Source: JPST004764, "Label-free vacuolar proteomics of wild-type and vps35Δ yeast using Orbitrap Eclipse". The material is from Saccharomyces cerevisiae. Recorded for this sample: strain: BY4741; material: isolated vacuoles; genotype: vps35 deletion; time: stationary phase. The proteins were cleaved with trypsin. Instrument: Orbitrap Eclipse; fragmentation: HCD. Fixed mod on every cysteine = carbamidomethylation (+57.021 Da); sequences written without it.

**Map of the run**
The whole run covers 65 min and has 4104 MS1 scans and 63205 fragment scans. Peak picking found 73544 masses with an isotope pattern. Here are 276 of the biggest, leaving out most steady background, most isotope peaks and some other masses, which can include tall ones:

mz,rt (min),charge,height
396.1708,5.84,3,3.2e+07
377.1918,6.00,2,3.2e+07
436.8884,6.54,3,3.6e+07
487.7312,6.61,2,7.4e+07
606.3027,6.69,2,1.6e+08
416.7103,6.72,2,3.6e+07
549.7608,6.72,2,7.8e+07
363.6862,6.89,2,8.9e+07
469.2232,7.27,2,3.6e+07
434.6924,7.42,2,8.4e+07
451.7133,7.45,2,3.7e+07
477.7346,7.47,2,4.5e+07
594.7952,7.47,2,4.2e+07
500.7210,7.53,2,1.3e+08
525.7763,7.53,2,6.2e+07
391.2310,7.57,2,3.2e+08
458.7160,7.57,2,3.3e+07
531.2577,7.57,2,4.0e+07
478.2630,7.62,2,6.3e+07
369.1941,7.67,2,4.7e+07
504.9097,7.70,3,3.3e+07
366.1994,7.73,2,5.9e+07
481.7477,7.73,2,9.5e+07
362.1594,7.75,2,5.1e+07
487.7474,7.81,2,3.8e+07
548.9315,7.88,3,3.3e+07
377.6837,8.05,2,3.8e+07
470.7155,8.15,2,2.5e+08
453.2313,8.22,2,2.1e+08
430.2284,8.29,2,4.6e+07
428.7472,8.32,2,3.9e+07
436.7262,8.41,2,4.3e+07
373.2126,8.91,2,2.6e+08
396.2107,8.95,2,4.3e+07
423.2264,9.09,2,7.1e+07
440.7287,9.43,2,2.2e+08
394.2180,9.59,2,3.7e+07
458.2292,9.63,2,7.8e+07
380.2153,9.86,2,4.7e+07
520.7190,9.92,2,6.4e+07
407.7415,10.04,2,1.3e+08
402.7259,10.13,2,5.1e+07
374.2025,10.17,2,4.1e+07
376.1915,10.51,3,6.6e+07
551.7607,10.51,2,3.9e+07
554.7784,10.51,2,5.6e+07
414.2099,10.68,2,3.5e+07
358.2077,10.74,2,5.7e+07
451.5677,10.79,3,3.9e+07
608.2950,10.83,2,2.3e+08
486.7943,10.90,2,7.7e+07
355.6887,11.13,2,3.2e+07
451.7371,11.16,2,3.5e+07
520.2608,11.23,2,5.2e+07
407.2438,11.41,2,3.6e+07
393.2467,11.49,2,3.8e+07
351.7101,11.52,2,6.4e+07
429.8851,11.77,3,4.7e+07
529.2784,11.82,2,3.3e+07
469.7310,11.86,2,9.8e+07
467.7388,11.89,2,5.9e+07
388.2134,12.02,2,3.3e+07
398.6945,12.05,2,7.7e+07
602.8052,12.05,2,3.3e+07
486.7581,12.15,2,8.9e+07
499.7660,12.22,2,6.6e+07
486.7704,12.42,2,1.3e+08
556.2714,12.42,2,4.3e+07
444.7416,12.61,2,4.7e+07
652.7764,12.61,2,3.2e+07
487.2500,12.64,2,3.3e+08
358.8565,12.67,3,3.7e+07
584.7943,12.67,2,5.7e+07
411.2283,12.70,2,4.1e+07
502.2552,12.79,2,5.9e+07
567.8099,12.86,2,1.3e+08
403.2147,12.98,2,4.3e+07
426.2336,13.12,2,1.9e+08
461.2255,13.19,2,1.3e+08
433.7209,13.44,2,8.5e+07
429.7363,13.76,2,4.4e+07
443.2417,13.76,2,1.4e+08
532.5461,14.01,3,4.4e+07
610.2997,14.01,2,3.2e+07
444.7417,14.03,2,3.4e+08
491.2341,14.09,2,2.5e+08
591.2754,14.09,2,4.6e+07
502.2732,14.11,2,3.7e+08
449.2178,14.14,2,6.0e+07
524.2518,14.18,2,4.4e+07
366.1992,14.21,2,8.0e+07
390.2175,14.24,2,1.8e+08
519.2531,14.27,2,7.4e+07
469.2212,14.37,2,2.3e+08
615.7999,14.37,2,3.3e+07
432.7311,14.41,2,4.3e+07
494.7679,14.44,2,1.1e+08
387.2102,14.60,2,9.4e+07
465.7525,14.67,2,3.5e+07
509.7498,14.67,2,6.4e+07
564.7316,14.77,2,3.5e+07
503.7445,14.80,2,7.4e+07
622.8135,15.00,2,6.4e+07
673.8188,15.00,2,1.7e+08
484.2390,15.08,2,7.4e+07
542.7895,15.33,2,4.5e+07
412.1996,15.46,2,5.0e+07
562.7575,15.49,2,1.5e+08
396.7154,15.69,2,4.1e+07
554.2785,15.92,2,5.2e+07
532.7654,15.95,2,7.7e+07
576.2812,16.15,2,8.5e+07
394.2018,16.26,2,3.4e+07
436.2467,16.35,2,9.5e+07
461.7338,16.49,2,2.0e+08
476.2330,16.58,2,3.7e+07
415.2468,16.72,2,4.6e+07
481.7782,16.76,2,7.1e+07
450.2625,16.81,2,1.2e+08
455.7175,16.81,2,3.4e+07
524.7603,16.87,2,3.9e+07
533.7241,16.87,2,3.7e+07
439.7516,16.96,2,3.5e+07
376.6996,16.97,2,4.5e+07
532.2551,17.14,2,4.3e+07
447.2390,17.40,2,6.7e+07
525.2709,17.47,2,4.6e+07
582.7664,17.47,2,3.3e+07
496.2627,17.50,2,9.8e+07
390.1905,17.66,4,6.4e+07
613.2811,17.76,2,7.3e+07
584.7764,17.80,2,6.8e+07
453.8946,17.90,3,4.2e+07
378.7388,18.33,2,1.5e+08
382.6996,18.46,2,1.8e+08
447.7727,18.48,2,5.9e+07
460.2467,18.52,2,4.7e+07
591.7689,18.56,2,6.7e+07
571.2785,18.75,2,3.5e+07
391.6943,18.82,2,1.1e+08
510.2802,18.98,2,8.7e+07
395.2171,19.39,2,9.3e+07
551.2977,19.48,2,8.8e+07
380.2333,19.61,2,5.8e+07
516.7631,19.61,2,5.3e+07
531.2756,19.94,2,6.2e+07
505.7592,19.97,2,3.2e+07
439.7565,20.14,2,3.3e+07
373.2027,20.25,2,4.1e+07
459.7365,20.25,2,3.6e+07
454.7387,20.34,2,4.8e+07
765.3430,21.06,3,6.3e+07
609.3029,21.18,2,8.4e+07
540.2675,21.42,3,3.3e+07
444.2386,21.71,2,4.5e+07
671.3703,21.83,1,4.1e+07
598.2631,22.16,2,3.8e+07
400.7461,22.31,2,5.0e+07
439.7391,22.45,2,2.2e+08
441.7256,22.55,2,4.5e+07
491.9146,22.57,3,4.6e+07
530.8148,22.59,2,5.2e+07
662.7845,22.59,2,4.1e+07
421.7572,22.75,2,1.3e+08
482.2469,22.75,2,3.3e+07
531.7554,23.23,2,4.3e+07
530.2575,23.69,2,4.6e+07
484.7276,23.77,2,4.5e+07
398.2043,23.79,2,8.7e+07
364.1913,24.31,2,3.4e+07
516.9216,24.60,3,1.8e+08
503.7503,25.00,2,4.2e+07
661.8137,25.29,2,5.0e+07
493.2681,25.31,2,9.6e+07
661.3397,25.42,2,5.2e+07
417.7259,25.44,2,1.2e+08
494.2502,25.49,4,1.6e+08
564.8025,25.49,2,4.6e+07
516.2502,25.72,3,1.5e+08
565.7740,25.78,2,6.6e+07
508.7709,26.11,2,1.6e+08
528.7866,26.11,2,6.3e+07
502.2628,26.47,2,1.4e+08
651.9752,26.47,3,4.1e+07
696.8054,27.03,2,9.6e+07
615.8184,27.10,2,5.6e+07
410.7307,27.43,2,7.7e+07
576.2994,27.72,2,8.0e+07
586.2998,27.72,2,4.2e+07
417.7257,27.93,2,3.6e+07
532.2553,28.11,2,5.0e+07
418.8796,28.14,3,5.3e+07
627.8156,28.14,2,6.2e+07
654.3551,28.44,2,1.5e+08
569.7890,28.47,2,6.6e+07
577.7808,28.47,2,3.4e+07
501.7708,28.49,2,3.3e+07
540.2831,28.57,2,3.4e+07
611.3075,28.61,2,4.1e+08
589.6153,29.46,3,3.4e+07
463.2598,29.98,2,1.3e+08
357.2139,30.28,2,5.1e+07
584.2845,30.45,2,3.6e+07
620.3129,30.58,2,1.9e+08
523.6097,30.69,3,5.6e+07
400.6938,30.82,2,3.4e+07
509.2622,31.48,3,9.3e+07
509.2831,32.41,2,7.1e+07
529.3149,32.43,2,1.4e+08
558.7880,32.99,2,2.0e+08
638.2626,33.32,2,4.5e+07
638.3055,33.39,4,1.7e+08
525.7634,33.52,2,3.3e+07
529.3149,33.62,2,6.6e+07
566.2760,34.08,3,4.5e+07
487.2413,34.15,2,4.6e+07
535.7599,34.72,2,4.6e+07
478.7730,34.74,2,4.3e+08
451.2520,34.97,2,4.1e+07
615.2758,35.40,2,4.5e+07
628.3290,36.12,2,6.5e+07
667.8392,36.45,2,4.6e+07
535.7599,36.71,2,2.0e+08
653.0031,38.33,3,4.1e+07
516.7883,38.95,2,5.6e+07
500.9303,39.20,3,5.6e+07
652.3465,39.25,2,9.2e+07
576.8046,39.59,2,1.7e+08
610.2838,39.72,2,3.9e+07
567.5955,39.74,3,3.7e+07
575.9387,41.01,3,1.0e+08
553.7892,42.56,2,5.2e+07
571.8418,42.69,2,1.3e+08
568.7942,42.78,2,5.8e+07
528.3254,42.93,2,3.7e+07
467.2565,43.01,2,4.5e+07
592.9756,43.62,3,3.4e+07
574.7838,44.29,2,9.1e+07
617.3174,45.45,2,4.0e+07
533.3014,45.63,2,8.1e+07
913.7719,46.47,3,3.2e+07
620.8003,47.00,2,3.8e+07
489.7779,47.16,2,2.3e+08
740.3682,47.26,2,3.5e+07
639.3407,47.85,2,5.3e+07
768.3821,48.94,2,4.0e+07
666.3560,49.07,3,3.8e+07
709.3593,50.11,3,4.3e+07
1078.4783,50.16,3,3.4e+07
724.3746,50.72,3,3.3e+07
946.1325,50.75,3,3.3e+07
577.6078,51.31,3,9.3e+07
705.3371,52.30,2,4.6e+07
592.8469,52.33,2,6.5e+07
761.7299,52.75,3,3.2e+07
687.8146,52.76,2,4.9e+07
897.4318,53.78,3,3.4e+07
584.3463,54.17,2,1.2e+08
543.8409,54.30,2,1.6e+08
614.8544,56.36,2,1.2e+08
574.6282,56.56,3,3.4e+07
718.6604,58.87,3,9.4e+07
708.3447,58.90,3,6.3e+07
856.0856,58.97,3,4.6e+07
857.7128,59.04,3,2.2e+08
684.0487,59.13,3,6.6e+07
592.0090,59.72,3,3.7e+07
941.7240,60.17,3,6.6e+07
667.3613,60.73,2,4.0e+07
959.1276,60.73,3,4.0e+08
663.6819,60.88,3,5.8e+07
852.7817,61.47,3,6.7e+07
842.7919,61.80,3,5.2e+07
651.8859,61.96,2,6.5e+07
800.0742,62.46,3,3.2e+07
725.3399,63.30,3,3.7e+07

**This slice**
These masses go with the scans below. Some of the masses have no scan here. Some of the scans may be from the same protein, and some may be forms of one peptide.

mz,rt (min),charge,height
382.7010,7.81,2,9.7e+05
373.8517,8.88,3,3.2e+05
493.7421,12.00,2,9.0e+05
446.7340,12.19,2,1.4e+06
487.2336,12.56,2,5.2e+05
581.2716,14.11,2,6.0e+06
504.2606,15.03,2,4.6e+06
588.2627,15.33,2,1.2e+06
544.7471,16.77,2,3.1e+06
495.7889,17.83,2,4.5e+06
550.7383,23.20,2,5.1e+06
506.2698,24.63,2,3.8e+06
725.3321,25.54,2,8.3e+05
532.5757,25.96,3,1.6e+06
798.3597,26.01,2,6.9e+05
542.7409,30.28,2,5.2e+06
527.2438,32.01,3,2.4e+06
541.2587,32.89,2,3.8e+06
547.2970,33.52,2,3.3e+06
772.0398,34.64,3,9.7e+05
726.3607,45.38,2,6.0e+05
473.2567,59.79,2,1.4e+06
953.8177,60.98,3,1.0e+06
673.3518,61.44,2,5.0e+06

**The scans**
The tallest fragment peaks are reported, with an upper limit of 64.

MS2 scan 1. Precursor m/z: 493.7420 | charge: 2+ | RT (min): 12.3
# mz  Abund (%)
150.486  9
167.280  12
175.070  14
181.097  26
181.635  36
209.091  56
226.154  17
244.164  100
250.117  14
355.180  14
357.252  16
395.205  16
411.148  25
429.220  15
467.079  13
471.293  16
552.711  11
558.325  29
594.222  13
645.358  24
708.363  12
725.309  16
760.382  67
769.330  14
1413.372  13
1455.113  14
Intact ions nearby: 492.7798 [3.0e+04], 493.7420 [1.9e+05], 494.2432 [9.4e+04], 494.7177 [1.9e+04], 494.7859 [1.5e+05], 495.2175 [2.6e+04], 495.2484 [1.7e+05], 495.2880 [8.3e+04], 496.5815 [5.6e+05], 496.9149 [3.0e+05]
Peptide call: EPDSSNLPK (confidence 0.99)
Protein: Suppressor of yeast profilin deletion (SYP1, P25623)
Annotation: 175.07 [internal SS] | 209.09 [b2-H2O] | 226.15 [y2-H2O] | 244.16 [y2] | 357.25 [y3] | 411.15 [b4-H2O] | 429.22 [y8²⁺] | 471.29 [y4] | 558.33 [y5] | 645.36 [y6] | 725.31 [b7-H2O] | 760.38 [y7]

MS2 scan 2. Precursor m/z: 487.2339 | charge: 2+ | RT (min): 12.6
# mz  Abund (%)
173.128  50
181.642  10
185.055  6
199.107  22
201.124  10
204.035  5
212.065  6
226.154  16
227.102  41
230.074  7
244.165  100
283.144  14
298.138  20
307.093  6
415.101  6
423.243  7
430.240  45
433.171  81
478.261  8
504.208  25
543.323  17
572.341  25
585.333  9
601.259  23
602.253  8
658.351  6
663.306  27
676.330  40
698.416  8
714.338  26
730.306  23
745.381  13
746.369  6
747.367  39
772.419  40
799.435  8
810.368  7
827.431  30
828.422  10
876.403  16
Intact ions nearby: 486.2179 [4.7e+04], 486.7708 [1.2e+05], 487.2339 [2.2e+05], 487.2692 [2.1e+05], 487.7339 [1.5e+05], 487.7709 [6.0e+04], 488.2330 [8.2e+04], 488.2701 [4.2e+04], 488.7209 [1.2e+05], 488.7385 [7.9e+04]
Peptide call: PEAPGYDPK (confidence 0.98)
Protein: Pleiotropic ABC efflux transporter of multiple drugs (PDR5, P33302)
Annotation: 199.11 [a2] | 226.15 [y2-H2O] | 227.10 [b2] | 244.17 [y2] | 298.14 [b3] | 433.17 [internal PGYD] | 676.33 [y6] | 730.31 [b7] | 747.37 [y7] | 876.40 [y8]

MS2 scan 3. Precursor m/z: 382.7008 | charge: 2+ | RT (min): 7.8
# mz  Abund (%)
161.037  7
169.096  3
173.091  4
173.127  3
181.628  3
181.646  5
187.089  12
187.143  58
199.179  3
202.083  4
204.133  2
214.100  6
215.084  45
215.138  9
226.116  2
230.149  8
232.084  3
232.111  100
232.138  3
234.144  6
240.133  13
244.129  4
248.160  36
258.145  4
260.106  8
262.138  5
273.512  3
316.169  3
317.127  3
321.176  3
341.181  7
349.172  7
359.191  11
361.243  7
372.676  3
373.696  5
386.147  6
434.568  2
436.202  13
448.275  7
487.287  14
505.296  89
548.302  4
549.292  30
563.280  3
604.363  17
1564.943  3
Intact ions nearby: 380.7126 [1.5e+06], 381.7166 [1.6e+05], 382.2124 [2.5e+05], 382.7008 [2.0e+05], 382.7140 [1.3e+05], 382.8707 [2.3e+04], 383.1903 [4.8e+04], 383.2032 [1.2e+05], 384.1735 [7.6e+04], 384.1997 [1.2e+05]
Peptide call: CVGSLTK (confidence 0.99)
Protein: Pleiotropic ABC efflux transporter of multiple drugs (PDR5, P33302) (or a close relative)
Annotation: 187.14 [internal LT-CO] | 215.14 [internal LT] | 226.12 [internal VGS-H2O] | 230.15 [y2-H2O] | 232.11 [a2] | 240.13 [internal GSL-H2O] | 244.13 [internal VGS] | 248.16 [y2] | 258.15 [internal GSL] | 260.11 [b2] | 317.13 [b3] | 359.19 [internal GSLT] | 361.24 [y3] | 373.70 [prec-H2O²⁺] | 386.15 [b4-H2O] | 448.28 [y4] | 487.29 [y5-H2O] | 505.30 [y5] | 604.36 [y6]

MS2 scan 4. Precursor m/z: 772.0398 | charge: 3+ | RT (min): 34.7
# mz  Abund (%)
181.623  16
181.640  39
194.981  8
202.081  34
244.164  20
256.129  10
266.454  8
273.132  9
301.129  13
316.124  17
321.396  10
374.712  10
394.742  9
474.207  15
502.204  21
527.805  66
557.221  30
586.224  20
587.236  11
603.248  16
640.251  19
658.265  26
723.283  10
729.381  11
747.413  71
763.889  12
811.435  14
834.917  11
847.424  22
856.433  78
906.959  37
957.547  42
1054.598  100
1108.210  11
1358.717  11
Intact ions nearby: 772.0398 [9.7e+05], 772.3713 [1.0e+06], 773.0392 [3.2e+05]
Peptide call: SNNWTPGEASDTPPLPPHATPK (confidence 0.90)
Protein: Suppressor of yeast profilin deletion (SYP1, P25623)
Annotation: 202.08 [b2] | 244.16 [y2] | 256.13 [internal TPG] | 273.13 [internal NW-CO] | 301.13 [internal NW] | 316.12 [b3] | 474.21 [a4] | 502.20 [b4] | 527.81 [y10²⁺] | 557.22 [internal PGEASD] | 586.22 [b5-NH3] | 603.25 [b5] | 747.41 [y7] | 847.42 [y17-H2O²⁺] | 856.43 [y17²⁺] | 906.96 [y18²⁺] | 957.55 [y9] | 1054.60 [y10]

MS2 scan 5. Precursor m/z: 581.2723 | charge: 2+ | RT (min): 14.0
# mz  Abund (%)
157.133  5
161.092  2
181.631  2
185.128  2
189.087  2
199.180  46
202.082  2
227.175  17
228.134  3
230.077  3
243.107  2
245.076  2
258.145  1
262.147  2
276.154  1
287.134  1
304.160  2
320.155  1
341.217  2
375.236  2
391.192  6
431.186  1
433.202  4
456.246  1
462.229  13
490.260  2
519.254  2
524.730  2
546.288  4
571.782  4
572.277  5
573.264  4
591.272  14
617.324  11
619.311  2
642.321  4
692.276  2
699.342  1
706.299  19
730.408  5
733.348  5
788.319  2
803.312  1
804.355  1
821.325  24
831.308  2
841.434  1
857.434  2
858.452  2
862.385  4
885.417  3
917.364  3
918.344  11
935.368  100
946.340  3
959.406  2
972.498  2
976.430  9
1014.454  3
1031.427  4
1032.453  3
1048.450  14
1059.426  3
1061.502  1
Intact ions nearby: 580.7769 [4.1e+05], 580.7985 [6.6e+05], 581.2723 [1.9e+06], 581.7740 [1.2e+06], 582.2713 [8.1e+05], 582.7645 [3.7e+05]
Peptide call: LLNDDEASRE (confidence 0.99)
Protein: Pleiotropic ABC efflux transporter of multiple drugs (PDR5, P33302)
Annotation: 199.18 [a2] | 202.08 [internal ND-CO] | 227.18 [b2] | 228.13 [internal LN] | 230.08 [internal ND] | 245.08 [internal DE] | 287.13 [y2-NH3] | 304.16 [y2] | 341.22 [b3] | 391.19 [y3] | 456.25 [b4] | 462.23 [y4] | 524.73 [y9²⁺] | 573.26 [y5-H2O] | 591.27 [y5] | 706.30 [y6] | 803.31 [y7-H2O] | 821.33 [y7] | 917.36 [y8-H2O] | 918.34 [y8-NH3] | 935.37 [y8] | 1031.43 [y9-NH3] | 1048.45 [y9]

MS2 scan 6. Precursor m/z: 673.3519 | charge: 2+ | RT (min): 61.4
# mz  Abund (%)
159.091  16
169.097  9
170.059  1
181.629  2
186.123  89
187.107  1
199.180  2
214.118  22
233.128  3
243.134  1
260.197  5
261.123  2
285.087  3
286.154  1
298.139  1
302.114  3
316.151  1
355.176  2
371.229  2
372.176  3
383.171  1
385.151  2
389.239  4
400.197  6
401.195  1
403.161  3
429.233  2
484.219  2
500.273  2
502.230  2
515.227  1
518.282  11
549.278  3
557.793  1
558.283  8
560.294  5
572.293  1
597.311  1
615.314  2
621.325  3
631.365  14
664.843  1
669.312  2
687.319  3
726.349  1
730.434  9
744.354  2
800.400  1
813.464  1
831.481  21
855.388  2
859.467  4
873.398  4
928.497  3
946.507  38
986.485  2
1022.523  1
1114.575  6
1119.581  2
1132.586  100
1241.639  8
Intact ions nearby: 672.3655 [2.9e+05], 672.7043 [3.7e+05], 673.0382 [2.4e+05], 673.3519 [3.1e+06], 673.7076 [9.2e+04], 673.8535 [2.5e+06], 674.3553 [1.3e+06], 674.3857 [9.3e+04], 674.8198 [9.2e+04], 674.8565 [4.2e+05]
Peptide call: NVWDTVIEELK (confidence 0.99)
Protein: Suppressor of yeast profilin deletion (SYP1, P25623)
Annotation: 159.09 [W immonium] | 186.12 [a2] | 214.12 [b2] | 243.13 [internal IE] | 260.20 [y2] | 286.15 [internal VW] | 298.14 [internal DTV-H2O] | 302.11 [internal WD] | 316.15 [internal DTV] | 371.23 [y3-H2O] | 372.18 [internal IEE] | 383.17 [b3-NH3] | 385.15 [internal WDT-H2O] | 389.24 [y3] | 400.20 [b3] | 403.16 [internal WDT] | 429.23 [internal DTVI] | 500.27 [y4-H2O] | 502.23 [internal VWDT] | 515.23 [b4] | 518.28 [y4] | 557.79 [y9-H2O²⁺] | 558.28 [y9-NH3²⁺] | 631.37 [y5] | 664.84 [prec-NH3²⁺] | 730.43 [y6] | 813.46 [y7-H2O] | 831.48 [y7] | 928.50 [y8-H2O] | 946.51 [y8] | 1114.58 [y9-H2O] | 1132.59 [y9]

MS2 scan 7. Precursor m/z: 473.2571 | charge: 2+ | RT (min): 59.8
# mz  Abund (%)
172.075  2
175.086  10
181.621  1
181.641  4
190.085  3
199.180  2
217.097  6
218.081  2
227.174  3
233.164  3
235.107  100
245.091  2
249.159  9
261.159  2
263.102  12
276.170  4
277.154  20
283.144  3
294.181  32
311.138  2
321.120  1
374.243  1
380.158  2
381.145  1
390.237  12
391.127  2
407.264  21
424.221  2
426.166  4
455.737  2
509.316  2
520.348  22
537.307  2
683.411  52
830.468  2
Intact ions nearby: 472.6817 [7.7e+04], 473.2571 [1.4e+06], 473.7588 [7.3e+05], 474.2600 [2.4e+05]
Peptide call: DFYLLFK (confidence 0.99)
Protein: Suppressor of yeast profilin deletion (SYP1, P25623)
Annotation: 199.18 [internal LL-CO] | 227.17 [internal LL] | 233.16 [internal LF-CO] | 235.11 [a2] | 245.09 [b2-H2O] | 261.16 [internal LF] | 263.10 [b2] | 276.17 [y2-H2O] | 277.15 [y2-NH3] | 283.14 [internal FY-CO] | 294.18 [y2] | 311.14 [internal FY] | 374.24 [internal LLF] | 390.24 [y3-NH3] | 407.26 [y3] | 424.22 [internal FYL] | 426.17 [b3] | 520.35 [y4] | 537.31 [internal FYLL] | 683.41 [y5]

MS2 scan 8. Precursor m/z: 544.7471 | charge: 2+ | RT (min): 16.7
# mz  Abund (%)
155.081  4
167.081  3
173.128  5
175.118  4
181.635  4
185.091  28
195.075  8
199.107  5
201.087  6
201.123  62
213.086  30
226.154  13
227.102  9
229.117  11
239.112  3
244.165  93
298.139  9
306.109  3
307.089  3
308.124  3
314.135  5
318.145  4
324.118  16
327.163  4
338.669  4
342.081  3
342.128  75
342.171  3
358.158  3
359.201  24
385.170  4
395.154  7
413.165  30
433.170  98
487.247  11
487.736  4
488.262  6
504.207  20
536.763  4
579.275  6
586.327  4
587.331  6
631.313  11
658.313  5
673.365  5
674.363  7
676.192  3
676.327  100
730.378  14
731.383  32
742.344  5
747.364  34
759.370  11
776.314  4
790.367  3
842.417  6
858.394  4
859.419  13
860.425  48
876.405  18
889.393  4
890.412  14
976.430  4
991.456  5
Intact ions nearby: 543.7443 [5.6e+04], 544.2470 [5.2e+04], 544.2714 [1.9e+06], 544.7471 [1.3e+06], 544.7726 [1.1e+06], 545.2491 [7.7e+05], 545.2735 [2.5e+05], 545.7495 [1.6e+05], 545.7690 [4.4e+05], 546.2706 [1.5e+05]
Against scan 2, this peptide measures about 115.03 Da heavier. The peaks in common include that scan's y2, y6, y7 and y8. Moved by the same mass: scan 2's b2 to 342.13 (b3 here), b3 to 413.17 (b4 here).
Peptide call: DPEAPGYDPK (confidence 0.99)
Protein: Pleiotropic ABC efflux transporter of multiple drugs (PDR5, P33302)
Annotation: 155.08 [internal PG] | 185.09 [a2] | 195.08 [b2-H2O] | 199.11 [internal PE-CO] | 201.09 [internal EA] | 213.09 [b2] | 226.15 [y2-H2O] | 227.10 [internal PE] | 244.17 [y2] | 298.14 [internal PEA] | 314.14 [a3] | 318.15 [internal PGY] | 324.12 [b3-H2O] | 338.67 [y6²⁺] | 342.13 [b3] | 385.17 [a4] | 395.15 [b4-H2O] | 413.17 [b4] | 433.17 [internal PGYD] | 579.28 [y5] | 658.31 [y6-H2O] | 676.33 [y6] | 747.36 [y7] | 858.39 [y8-H2O] | 876.41 [y8]

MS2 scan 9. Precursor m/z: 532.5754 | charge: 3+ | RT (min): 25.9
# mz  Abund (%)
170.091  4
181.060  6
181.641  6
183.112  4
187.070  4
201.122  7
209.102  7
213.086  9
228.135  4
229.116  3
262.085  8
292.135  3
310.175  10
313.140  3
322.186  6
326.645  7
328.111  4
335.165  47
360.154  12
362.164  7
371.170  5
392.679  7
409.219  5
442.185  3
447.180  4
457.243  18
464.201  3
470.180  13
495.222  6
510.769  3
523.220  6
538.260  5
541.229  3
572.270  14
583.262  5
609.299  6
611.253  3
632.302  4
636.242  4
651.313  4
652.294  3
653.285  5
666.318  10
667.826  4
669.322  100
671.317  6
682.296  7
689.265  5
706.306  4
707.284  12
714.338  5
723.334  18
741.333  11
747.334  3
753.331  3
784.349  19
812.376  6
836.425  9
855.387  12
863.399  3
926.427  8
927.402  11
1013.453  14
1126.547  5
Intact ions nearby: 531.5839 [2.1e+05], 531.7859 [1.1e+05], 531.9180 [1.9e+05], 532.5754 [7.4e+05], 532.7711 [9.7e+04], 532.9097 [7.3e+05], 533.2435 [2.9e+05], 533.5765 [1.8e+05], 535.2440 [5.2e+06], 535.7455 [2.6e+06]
Peptide call: NM[Oxidation]AHLSAADPDFYK (confidence 0.99)
Protein: Pleiotropic ABC efflux transporter of multiple drugs (PDR5, P33302)
Annotation: 183.11 [internal LS-H2O] | 187.07 [internal AD] | 201.12 [internal LS] | 209.10 [internal AH] | 213.09 [internal DP] | 262.09 [b2] | 292.14 [b5²⁺] | 310.18 [y2] | 322.19 [internal AHL] | 326.65 [b6-H2O²⁺] | 328.11 [internal DPD] | 335.17 [y5²⁺] | 360.15 [internal PDF] | 362.16 [b7-H2O²⁺] | 371.17 [b7²⁺] | 392.68 [y6²⁺] | 409.22 [internal AHLS] | 442.19 [a4] | 457.24 [y3] | 464.20 [b9²⁺] | 470.18 [b4] | 523.22 [internal PDFY] | 572.27 [y4] | 583.26 [b5] | 632.30 [y11²⁺] | 651.31 [y5-H2O] | 667.83 [y12²⁺] | 669.32 [y5] | 741.33 [b7] | 784.35 [y6] | 812.38 [b8] | 855.39 [y7] | 863.40 [b9-CH4SO] | 926.43 [y8] | 927.40 [b9] | 1013.45 [y9] | 1126.55 [y10]

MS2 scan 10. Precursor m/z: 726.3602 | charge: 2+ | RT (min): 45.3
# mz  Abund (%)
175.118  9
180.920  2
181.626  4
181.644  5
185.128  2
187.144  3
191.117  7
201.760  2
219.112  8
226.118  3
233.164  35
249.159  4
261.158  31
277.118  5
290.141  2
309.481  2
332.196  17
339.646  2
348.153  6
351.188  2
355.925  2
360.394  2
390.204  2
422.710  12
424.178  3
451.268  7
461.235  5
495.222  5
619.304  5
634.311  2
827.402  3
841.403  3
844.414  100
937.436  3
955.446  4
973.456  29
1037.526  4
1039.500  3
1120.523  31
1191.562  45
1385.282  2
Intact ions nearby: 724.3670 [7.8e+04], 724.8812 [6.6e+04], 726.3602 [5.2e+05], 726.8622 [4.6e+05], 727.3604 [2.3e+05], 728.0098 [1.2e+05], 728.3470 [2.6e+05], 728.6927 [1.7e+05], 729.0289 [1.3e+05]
Peptide call: FLAFEPQSEIDR (confidence 0.99)
Protein: Suppressor of yeast profilin deletion (SYP1, P25623)
Annotation: 175.12 [y1] | 185.13 [internal LA] | 191.12 [internal AF-CO] | 219.11 [internal AF] | 226.12 [internal PQ] | 233.16 [a2] | 261.16 [b2] | 277.12 [internal FE] | 332.20 [b3] | 348.15 [internal AFE] | 422.71 [y7²⁺] | 461.24 [internal LAFE] | 619.30 [y5] | 844.41 [y7] | 955.45 [y8-H2O] | 973.46 [y8] | 1120.52 [y9] | 1191.56 [y10]

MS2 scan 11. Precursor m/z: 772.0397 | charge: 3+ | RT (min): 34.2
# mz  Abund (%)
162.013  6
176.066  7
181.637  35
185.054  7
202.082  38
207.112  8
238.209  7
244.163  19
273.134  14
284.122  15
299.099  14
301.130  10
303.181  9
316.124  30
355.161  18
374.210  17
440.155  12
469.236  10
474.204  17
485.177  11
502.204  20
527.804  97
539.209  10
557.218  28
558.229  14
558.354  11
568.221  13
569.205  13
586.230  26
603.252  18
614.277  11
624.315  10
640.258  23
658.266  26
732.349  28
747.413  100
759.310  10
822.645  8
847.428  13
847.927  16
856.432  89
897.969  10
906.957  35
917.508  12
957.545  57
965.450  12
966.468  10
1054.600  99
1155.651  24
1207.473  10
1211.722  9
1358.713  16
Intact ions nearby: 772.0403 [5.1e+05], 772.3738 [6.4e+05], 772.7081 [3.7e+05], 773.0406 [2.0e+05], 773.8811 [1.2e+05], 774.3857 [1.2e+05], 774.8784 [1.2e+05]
Same precursor as scan 4 and at about the same time. Recurring here: scan 4's b5, y2, y7, y9, y10, y10²⁺, y17²⁺ and y18²⁺.
Peptide call: SNNWTPGEASDTPPLPPHATPK (confidence 0.90)
Protein: Suppressor of yeast profilin deletion (SYP1, P25623)
Annotation: 185.05 [b2-NH3] | 202.08 [b2] | 244.16 [y2] | 273.13 [internal NW-CO] | 284.12 [internal PGE] | 299.10 [b3-NH3] | 301.13 [internal NW] | 316.12 [b3] | 355.16 [internal PGEA] | 374.21 [y7²⁺] | 485.18 [b4-NH3] | 502.20 [b4] | 527.80 [y10²⁺] | 557.22 [internal PGEASD] | 586.23 [b5-NH3] | 603.25 [b5] | 747.41 [y7] | 847.43 [y17-H2O²⁺] | 847.93 [y17-NH3²⁺] | 856.43 [y17²⁺] | 906.96 [y18²⁺] | 957.55 [y9] | 1054.60 [y10] | 1155.65 [y11]

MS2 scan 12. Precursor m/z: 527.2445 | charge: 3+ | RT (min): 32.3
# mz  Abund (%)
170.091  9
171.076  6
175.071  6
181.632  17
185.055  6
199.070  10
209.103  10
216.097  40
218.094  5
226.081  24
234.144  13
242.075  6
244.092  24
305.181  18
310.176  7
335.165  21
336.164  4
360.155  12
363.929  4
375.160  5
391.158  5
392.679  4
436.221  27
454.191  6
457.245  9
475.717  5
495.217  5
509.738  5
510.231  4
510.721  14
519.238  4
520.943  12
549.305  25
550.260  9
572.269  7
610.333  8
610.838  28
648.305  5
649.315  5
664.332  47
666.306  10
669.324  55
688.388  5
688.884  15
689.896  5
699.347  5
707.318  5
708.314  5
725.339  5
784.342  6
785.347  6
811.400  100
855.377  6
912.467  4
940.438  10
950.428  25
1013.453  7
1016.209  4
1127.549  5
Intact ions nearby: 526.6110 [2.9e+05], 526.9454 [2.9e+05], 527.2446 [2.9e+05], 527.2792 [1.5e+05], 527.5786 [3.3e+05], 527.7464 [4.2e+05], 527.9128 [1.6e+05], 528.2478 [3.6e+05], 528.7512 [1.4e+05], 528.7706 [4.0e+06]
Against scan 9, the neutral mass is about 15.99 Da lighter. Recurring here: scan 9's y3, y4, y5, y5²⁺, y6, y6²⁺, y7 and y9. Moved by the same mass: scan 9's b4 to 454.19, b7 to 725.34.
Peptide call: NMAHLSAADPDFYK (confidence 0.99)
Protein: Pleiotropic ABC efflux transporter of multiple drugs (PDR5, P33302)
Annotation: 218.09 [a2] | 310.18 [y2] | 335.17 [y5²⁺] | 392.68 [y6²⁺] | 454.19 [b4] | 457.25 [y3] | 572.27 [y4] | 669.32 [y5] | 707.32 [b7-H2O] | 708.31 [b7-NH3] | 725.34 [b7] | 784.34 [y6] | 785.35 [y6 isotope] | 855.38 [y7] | 1013.45 [y9]

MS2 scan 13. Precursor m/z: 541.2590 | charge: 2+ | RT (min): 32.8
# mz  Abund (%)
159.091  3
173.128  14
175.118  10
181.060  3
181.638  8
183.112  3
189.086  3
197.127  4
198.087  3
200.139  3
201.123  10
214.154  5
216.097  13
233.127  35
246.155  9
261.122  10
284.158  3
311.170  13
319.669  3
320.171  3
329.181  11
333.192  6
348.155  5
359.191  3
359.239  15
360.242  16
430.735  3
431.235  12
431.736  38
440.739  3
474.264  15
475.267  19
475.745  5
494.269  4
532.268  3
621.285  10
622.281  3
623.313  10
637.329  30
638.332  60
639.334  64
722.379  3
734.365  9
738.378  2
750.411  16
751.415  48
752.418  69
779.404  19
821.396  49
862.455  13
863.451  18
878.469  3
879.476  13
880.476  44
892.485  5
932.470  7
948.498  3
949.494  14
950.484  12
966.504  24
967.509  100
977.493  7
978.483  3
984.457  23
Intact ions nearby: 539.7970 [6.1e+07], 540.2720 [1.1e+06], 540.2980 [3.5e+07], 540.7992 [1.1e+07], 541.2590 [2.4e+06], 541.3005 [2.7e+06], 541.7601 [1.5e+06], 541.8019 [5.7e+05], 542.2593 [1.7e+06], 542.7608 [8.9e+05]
Peptide call: PYSLGCAWK (confidence 0.70)
Protein: Pleiotropic ABC efflux transporter of multiple drugs (PDR5, P33302), if the peptide is right
Annotation: 159.09 [W immonium] | 233.13 [a2] | 261.12 [b2] | 333.19 [y2] | 348.16 [b3] | 621.29 [y5] | 734.37 [y6] | 821.40 [y7] | 984.46 [y8]

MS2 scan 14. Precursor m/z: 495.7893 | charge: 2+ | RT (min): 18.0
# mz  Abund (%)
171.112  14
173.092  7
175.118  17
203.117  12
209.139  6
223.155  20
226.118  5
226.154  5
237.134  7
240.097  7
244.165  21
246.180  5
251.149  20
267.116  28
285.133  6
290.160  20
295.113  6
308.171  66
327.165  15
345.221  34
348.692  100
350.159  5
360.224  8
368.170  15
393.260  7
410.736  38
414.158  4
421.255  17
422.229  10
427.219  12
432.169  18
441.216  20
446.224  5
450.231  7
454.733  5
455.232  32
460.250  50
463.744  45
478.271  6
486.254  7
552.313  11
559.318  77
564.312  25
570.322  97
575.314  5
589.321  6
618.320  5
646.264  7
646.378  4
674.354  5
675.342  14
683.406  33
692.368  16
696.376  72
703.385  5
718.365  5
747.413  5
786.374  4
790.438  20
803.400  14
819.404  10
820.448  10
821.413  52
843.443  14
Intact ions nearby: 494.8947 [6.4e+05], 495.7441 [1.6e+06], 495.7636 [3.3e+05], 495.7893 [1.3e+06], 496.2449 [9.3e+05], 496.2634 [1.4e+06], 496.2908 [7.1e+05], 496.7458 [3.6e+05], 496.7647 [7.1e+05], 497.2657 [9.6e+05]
Peptide call: GIHIPQTPK (confidence 0.99)
Protein: Pleiotropic ABC efflux transporter of multiple drugs (PDR5, P33302)
Annotation: 171.11 [b2] | 226.15 [y2-H2O] | 244.17 [y2] | 290.16 [b3-H2O] | 308.17 [b3] | 327.17 [internal PQT] | 393.26 [a4] | 410.74 [y7²⁺] | 421.26 [b4] | 552.31 [y5-H2O] | 570.32 [y5] | 683.41 [y6] | 747.41 [b7]

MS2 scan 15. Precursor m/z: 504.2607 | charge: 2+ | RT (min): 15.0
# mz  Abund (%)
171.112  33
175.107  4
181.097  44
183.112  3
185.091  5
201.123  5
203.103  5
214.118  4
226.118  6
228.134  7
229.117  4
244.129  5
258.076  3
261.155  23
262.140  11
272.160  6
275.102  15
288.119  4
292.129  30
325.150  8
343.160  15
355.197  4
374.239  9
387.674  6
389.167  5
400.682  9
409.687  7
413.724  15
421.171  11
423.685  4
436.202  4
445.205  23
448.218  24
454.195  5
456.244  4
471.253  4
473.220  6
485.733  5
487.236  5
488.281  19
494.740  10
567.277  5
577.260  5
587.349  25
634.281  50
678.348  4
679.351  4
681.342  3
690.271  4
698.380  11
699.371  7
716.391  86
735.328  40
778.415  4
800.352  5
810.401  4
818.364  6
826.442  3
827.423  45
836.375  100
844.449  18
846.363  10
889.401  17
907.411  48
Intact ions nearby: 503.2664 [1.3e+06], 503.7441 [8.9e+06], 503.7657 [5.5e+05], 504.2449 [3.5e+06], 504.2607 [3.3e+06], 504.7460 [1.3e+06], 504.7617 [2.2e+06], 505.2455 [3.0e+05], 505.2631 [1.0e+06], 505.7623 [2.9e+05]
Peptide call: YQEVNLNK (confidence 0.99)
Protein: Endosomal/vacuolar adapter protein YPT35 (YPT35, P38815)
Annotation: 201.12 [internal EV-CO] | 214.12 [internal VN] | 228.13 [internal NL] | 229.12 [internal EV] | 244.13 [y2-NH3] | 261.16 [y2] | 275.10 [b2-NH3] | 292.13 [b2] | 325.15 [internal EVN-H2O] | 343.16 [internal EVN] | 374.24 [y3] | 413.72 [y7-H2O²⁺] | 421.17 [b3] | 456.24 [internal EVNL] | 471.25 [y4-NH3] | 488.28 [y4] | 587.35 [y5] | 634.28 [b5] | 698.38 [y6-H2O] | 699.37 [y6-NH3] | 716.39 [y6] | 826.44 [y7-H2O] | 827.42 [y7-NH3] | 844.45 [y7]
Further peaks fit a co-eluting peptide: VATTGEWDK/2 at m/z 503.74, with 171.11 [b2] | 262.14 [y2] | 272.16 [b3] | 448.22 [y3] | 577.26 [y4] | 735.33 [y6] | 836.38 [y7] | 907.41 [y8]

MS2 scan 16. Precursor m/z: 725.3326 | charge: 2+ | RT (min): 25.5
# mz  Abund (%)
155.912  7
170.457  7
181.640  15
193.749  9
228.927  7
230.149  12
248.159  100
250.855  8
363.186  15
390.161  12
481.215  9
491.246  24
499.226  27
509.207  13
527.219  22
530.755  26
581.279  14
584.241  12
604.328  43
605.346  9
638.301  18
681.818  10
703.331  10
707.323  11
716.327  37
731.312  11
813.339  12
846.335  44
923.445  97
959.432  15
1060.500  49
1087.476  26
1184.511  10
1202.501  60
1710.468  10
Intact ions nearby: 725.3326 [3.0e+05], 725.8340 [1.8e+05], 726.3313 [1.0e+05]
Peptide call: SSNTHGFDLGADTK (confidence 0.99)
Protein: Pleiotropic ABC efflux transporter of multiple drugs (PDR5, P33302)
Annotation: 230.15 [y2-H2O] | 248.16 [y2] | 363.19 [y3] | 390.16 [b4] | 491.25 [y5] | 499.23 [a5] | 509.21 [b5-H2O] | 527.22 [b5] | 530.76 [y10²⁺] | 581.28 [y11²⁺] | 584.24 [b6] | 604.33 [y6] | 638.30 [y12²⁺] | 681.82 [y13²⁺] | 716.33 [prec-H2O²⁺] | 731.31 [b7] | 846.34 [b8] | 923.45 [y9] | 1060.50 [y10] | 1087.48 [b11] | 1202.50 [b12]

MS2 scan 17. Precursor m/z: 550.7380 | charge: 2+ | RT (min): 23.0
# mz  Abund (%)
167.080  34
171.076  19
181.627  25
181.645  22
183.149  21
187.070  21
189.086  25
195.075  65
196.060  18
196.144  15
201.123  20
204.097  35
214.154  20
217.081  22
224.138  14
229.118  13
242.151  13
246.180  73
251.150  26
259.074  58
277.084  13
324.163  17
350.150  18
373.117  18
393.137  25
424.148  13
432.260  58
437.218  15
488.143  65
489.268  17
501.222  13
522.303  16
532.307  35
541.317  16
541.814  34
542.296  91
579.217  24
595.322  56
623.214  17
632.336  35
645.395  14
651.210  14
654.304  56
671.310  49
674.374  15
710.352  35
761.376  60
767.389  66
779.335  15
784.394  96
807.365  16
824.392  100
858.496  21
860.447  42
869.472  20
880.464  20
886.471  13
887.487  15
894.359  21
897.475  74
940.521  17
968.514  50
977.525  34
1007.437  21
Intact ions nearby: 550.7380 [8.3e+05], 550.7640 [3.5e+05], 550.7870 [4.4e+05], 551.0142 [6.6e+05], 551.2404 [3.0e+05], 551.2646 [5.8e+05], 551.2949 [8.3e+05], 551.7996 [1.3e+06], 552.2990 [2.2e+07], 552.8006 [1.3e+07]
Peptide call: EM[Oxidation]NDYWVK (confidence 0.99)
Protein: Pleiotropic ABC efflux transporter of multiple drugs (PDR5, P33302)
Annotation: 246.18 [y2] | 259.07 [b2-H2O] | 277.08 [b2] | 373.12 [b3-H2O] | 393.14 [internal NDY] | 432.26 [y3] | 488.14 [b4-H2O] | 579.22 [internal NDYW] | 595.32 [y4] | 651.21 [b5-H2O] | 710.35 [y5] | 807.37 [y6-NH3] | 824.39 [y6]

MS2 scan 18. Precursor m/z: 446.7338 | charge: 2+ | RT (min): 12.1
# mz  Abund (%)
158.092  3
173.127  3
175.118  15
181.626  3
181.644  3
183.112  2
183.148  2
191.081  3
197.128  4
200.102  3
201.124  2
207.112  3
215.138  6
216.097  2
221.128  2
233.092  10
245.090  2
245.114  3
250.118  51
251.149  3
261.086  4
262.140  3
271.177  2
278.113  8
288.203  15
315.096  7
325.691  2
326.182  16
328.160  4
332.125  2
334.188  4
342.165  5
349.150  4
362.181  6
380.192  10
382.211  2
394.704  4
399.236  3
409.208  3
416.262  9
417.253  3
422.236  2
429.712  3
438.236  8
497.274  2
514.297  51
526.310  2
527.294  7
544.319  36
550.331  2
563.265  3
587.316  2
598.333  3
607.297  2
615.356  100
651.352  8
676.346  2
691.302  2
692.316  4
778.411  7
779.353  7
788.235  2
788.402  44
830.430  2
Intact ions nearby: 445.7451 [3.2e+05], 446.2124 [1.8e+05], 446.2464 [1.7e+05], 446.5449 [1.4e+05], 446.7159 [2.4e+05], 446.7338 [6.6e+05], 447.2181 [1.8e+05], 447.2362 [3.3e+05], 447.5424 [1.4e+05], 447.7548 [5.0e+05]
Peptide call: NYAQQLR (confidence 0.99)
Protein: Suppressor of yeast profilin deletion (SYP1, P25623)
Annotation: 158.09 [y1-NH3] | 175.12 [y1] | 200.10 [internal AQ] | 250.12 [a2] | 261.09 [b2-NH3] | 271.18 [y2-NH3] | 278.11 [b2] | 288.20 [y2] | 328.16 [internal AQQ] | 332.13 [b3-NH3] | 349.15 [b3] | 399.24 [y3-NH3] | 416.26 [y3] | 526.31 [y4-H2O] | 527.29 [y4-NH3] | 544.32 [y4] | 598.33 [y5-NH3] | 615.36 [y5] | 778.41 [y6]

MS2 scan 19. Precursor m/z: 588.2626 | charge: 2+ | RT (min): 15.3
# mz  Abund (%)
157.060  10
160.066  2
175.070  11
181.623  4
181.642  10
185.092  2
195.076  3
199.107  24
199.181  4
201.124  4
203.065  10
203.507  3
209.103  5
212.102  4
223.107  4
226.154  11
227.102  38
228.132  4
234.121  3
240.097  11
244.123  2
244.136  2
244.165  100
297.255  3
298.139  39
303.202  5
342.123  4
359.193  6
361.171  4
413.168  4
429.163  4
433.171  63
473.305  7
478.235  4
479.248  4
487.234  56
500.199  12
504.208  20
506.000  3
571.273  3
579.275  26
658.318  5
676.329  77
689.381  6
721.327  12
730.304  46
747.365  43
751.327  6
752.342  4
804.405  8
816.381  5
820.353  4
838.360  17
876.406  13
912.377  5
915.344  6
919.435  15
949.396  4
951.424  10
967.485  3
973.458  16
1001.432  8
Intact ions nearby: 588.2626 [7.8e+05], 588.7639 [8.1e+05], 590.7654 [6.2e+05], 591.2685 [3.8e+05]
Compared with scan 8, this peptide measures about 87.03 Da heavier. Recurring here: that scan's y2, y5, y6, y7 and y8. Moved by the same mass: scan 8's b3 to 429.16 (b4 here), b4 to 500.20 (b5 here).
Peptide call: SDPEAPGYDPK (confidence 0.99)
Protein: Pleiotropic ABC efflux transporter of multiple drugs (PDR5, P33302)
Annotation: 175.07 [a2] | 199.11 [internal PE-CO] | 203.07 [b2] | 226.15 [y2-H2O] | 227.10 [internal PE] | 244.17 [y2] | 298.14 [internal PEA] | 359.19 [y3] | 413.17 [internal DPEA] | 429.16 [b4] | 433.17 [internal PGYD] | 478.24 [y9-H2O²⁺] | 487.23 [y9²⁺] | 500.20 [b5] | 579.28 [y5] | 658.32 [y6-H2O] | 676.33 [y6] | 747.37 [y7] | 876.41 [y8] | 973.46 [y9]

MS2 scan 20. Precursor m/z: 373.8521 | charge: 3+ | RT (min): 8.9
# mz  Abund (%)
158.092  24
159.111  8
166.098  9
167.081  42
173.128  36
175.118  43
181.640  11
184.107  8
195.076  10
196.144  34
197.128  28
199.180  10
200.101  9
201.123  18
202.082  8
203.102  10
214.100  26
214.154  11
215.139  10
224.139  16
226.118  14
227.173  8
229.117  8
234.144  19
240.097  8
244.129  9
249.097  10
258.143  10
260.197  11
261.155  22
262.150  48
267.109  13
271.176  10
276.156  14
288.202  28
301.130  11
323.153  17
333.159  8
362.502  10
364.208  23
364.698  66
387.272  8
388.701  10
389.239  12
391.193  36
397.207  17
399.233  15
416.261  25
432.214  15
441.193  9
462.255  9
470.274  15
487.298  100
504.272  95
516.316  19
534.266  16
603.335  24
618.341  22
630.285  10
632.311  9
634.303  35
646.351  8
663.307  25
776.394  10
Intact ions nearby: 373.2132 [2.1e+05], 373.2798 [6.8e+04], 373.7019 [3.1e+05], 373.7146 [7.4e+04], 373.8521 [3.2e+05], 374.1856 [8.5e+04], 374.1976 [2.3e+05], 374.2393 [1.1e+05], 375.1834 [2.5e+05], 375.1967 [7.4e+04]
Peptide call: NAASIEHYSK (confidence 0.90)
Protein: Suppressor of yeast profilin deletion (SYP1, P25623)
Annotation: 158.09 [a2] | 234.14 [y2] | 240.10 [b3-NH3] | 323.15 [y5-H2O²⁺] | 388.70 [y6²⁺] | 397.21 [y3] | 432.21 [y7²⁺] | 534.27 [y4] | 663.31 [y5] | 776.39 [y6]

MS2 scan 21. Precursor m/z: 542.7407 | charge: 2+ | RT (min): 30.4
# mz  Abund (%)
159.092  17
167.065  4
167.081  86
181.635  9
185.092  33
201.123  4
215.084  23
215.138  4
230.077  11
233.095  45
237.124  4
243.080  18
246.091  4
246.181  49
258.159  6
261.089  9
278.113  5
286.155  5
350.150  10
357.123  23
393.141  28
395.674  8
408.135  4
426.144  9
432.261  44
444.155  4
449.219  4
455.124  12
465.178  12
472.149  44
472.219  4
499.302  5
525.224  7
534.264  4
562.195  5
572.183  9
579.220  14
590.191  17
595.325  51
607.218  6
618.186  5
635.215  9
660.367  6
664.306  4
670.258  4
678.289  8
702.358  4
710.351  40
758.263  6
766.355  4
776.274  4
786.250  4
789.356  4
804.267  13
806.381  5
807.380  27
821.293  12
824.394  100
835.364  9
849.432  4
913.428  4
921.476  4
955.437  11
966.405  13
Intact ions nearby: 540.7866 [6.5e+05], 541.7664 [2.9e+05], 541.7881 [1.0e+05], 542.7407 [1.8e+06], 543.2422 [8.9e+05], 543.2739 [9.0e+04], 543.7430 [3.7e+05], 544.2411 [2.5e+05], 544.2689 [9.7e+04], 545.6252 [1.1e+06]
Against scan 17, the neutral mass is about 15.99 Da lighter. Shared peaks include that scan's y2, y3, y4, y5 and y6. Moved by the same mass: that scan's b2 to 261.09.
Peptide call: EMNDYWVK (confidence 0.99)
Protein: Pleiotropic ABC efflux transporter of multiple drugs (PDR5, P33302)
Annotation: 159.09 [W immonium] | 230.08 [internal ND] | 233.10 [a2] | 243.08 [b2-H2O] | 246.09 [internal MN] | 246.18 [y2] | 258.16 [internal WV-CO] | 261.09 [b2] | 286.16 [internal WV] | 350.15 [internal YW] | 357.12 [b3-H2O] | 393.14 [internal NDY] | 432.26 [y3] | 449.22 [internal YWV] | 465.18 [internal DYW] | 472.15 [b4-H2O] | 579.22 [internal NDYW] | 595.33 [y4] | 635.22 [b5-H2O] | 710.35 [y5] | 806.38 [y6-H2O] | 821.29 [b6-H2O] | 824.39 [y6] | 955.44 [y7]

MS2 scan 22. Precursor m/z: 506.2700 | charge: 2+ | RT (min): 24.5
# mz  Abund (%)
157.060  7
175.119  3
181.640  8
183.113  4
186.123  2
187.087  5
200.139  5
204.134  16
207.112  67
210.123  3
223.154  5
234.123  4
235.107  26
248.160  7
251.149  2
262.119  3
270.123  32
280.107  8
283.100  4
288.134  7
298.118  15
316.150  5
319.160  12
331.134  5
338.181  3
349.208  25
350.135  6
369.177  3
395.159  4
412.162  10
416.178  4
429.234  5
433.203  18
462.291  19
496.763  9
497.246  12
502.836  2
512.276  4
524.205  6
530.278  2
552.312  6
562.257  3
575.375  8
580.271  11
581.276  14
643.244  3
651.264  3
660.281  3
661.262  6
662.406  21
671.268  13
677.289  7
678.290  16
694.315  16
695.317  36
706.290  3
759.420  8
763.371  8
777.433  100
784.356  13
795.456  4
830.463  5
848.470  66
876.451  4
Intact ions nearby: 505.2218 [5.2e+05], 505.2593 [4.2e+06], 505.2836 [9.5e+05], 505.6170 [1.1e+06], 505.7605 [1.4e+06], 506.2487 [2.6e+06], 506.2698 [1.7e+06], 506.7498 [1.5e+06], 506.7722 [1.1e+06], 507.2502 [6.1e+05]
Peptide call: YADSILTTK (confidence 0.99)
Protein: Suppressor of yeast profilin deletion (SYP1, P25623)
Annotation: 207.11 [a2] | 235.11 [b2] | 248.16 [y2] | 316.15 [internal DSI] | 349.21 [y3] | 350.14 [b3] | 429.23 [internal DSIL] | 462.29 [y4] | 575.38 [y5] | 662.41 [y6] | 759.42 [y7-H2O] | 777.43 [y7] | 830.46 [y8-H2O] | 848.47 [y8]

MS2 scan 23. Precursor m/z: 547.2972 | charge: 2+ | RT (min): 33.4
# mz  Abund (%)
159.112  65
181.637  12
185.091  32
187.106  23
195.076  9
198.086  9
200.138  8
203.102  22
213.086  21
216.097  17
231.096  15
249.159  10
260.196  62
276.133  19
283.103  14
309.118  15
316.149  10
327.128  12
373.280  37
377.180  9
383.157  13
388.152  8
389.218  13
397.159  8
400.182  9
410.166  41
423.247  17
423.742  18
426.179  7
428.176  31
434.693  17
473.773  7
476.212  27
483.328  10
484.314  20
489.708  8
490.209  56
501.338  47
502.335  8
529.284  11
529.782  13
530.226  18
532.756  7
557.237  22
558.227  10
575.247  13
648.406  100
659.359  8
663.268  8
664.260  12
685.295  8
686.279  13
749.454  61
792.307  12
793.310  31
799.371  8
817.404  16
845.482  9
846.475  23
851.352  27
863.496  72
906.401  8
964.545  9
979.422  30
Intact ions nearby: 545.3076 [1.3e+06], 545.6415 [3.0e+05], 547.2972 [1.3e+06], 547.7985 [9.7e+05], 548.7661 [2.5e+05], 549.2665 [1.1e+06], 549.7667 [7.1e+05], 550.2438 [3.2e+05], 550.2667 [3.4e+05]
Peptide call: ETNTFQILK (confidence 0.99)
Protein: Pleiotropic ABC efflux transporter of multiple drugs (PDR5, P33302)
Annotation: 198.09 [internal TN-H2O] | 203.10 [a2] | 213.09 [b2-H2O] | 216.10 [internal TN] | 231.10 [b2] | 260.20 [y2] | 276.13 [internal FQ] | 327.13 [b3-H2O] | 373.28 [y3] | 377.18 [internal TFQ] | 389.22 [internal FQI] | 423.25 [y7-H2O²⁺] | 423.74 [y7-NH3²⁺] | 428.18 [b4-H2O] | 473.77 [y8-H2O²⁺] | 483.33 [y4-H2O] | 484.31 [y4-NH3] | 501.34 [y4] | 575.25 [b5-H2O] | 648.41 [y5] | 749.45 [y6] | 845.48 [y7-H2O] | 846.48 [y7-NH3] | 863.50 [y7] | 964.55 [y8]

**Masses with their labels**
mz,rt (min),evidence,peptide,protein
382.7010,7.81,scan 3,CVGSLTK,PDR5 (or a close relative)
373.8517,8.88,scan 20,NAASIEHYSK,SYP1
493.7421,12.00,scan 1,EPDSSNLPK,SYP1
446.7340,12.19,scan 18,NYAQQLR,SYP1
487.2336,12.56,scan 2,PEAPGYDPK,PDR5
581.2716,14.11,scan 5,LLNDDEASRE,PDR5
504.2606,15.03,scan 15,YQEVNLNK,YPT35
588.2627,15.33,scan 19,SDPEAPGYDPK,PDR5
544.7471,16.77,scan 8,DPEAPGYDPK,PDR5
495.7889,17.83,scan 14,GIHIPQTPK,PDR5
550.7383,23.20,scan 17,EM[Oxidation]NDYWVK,PDR5
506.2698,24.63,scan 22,YADSILTTK,SYP1
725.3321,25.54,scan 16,SSNTHGFDLGADTK,PDR5
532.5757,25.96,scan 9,NM[Oxidation]AHLSAADPDFYK,PDR5
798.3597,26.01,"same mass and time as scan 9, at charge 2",NM[Oxidation]AHLSAADPDFYK,PDR5
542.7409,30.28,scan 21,EMNDYWVK,PDR5
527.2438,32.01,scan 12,NMAHLSAADPDFYK,PDR5
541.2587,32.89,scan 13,PYSLGCAWK (uncertain),"PDR5, if the peptide is right"
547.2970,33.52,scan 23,ETNTFQILK,PDR5
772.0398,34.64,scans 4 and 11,SNNWTPGEASDTPPLPPHATPK,SYP1
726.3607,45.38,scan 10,FLAFEPQSEIDR,SYP1
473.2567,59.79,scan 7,DFYLLFK,SYP1
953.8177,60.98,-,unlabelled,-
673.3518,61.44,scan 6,NVWDTVIEELK,SYP1

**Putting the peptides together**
- Scans 1, 4, 6, 7, 10, 11, 18, 20 and 22: 8 peptides of Suppressor of yeast profilin deletion (SYP1, P25623). These scans cover residues 8-16, 38-44, 52-58, 99-109, 153-162, 228-239, 405-426 and 462-470 of its 870 residues.
- Scans 2, 3, 5, 8, 9, 12, 14, 16, 17, 19, 21 and 23: 10 peptides of Pleiotropic ABC efflux transporter of multiple drugs (PDR5, P33302). These scans cover residues 84-94, 110-123, 169-177, 207-220, 437-453, 468-477 and 655-661 of its 1511 residues. 1 of the peptides could also come from a close relative. Scan 13 may belong here too.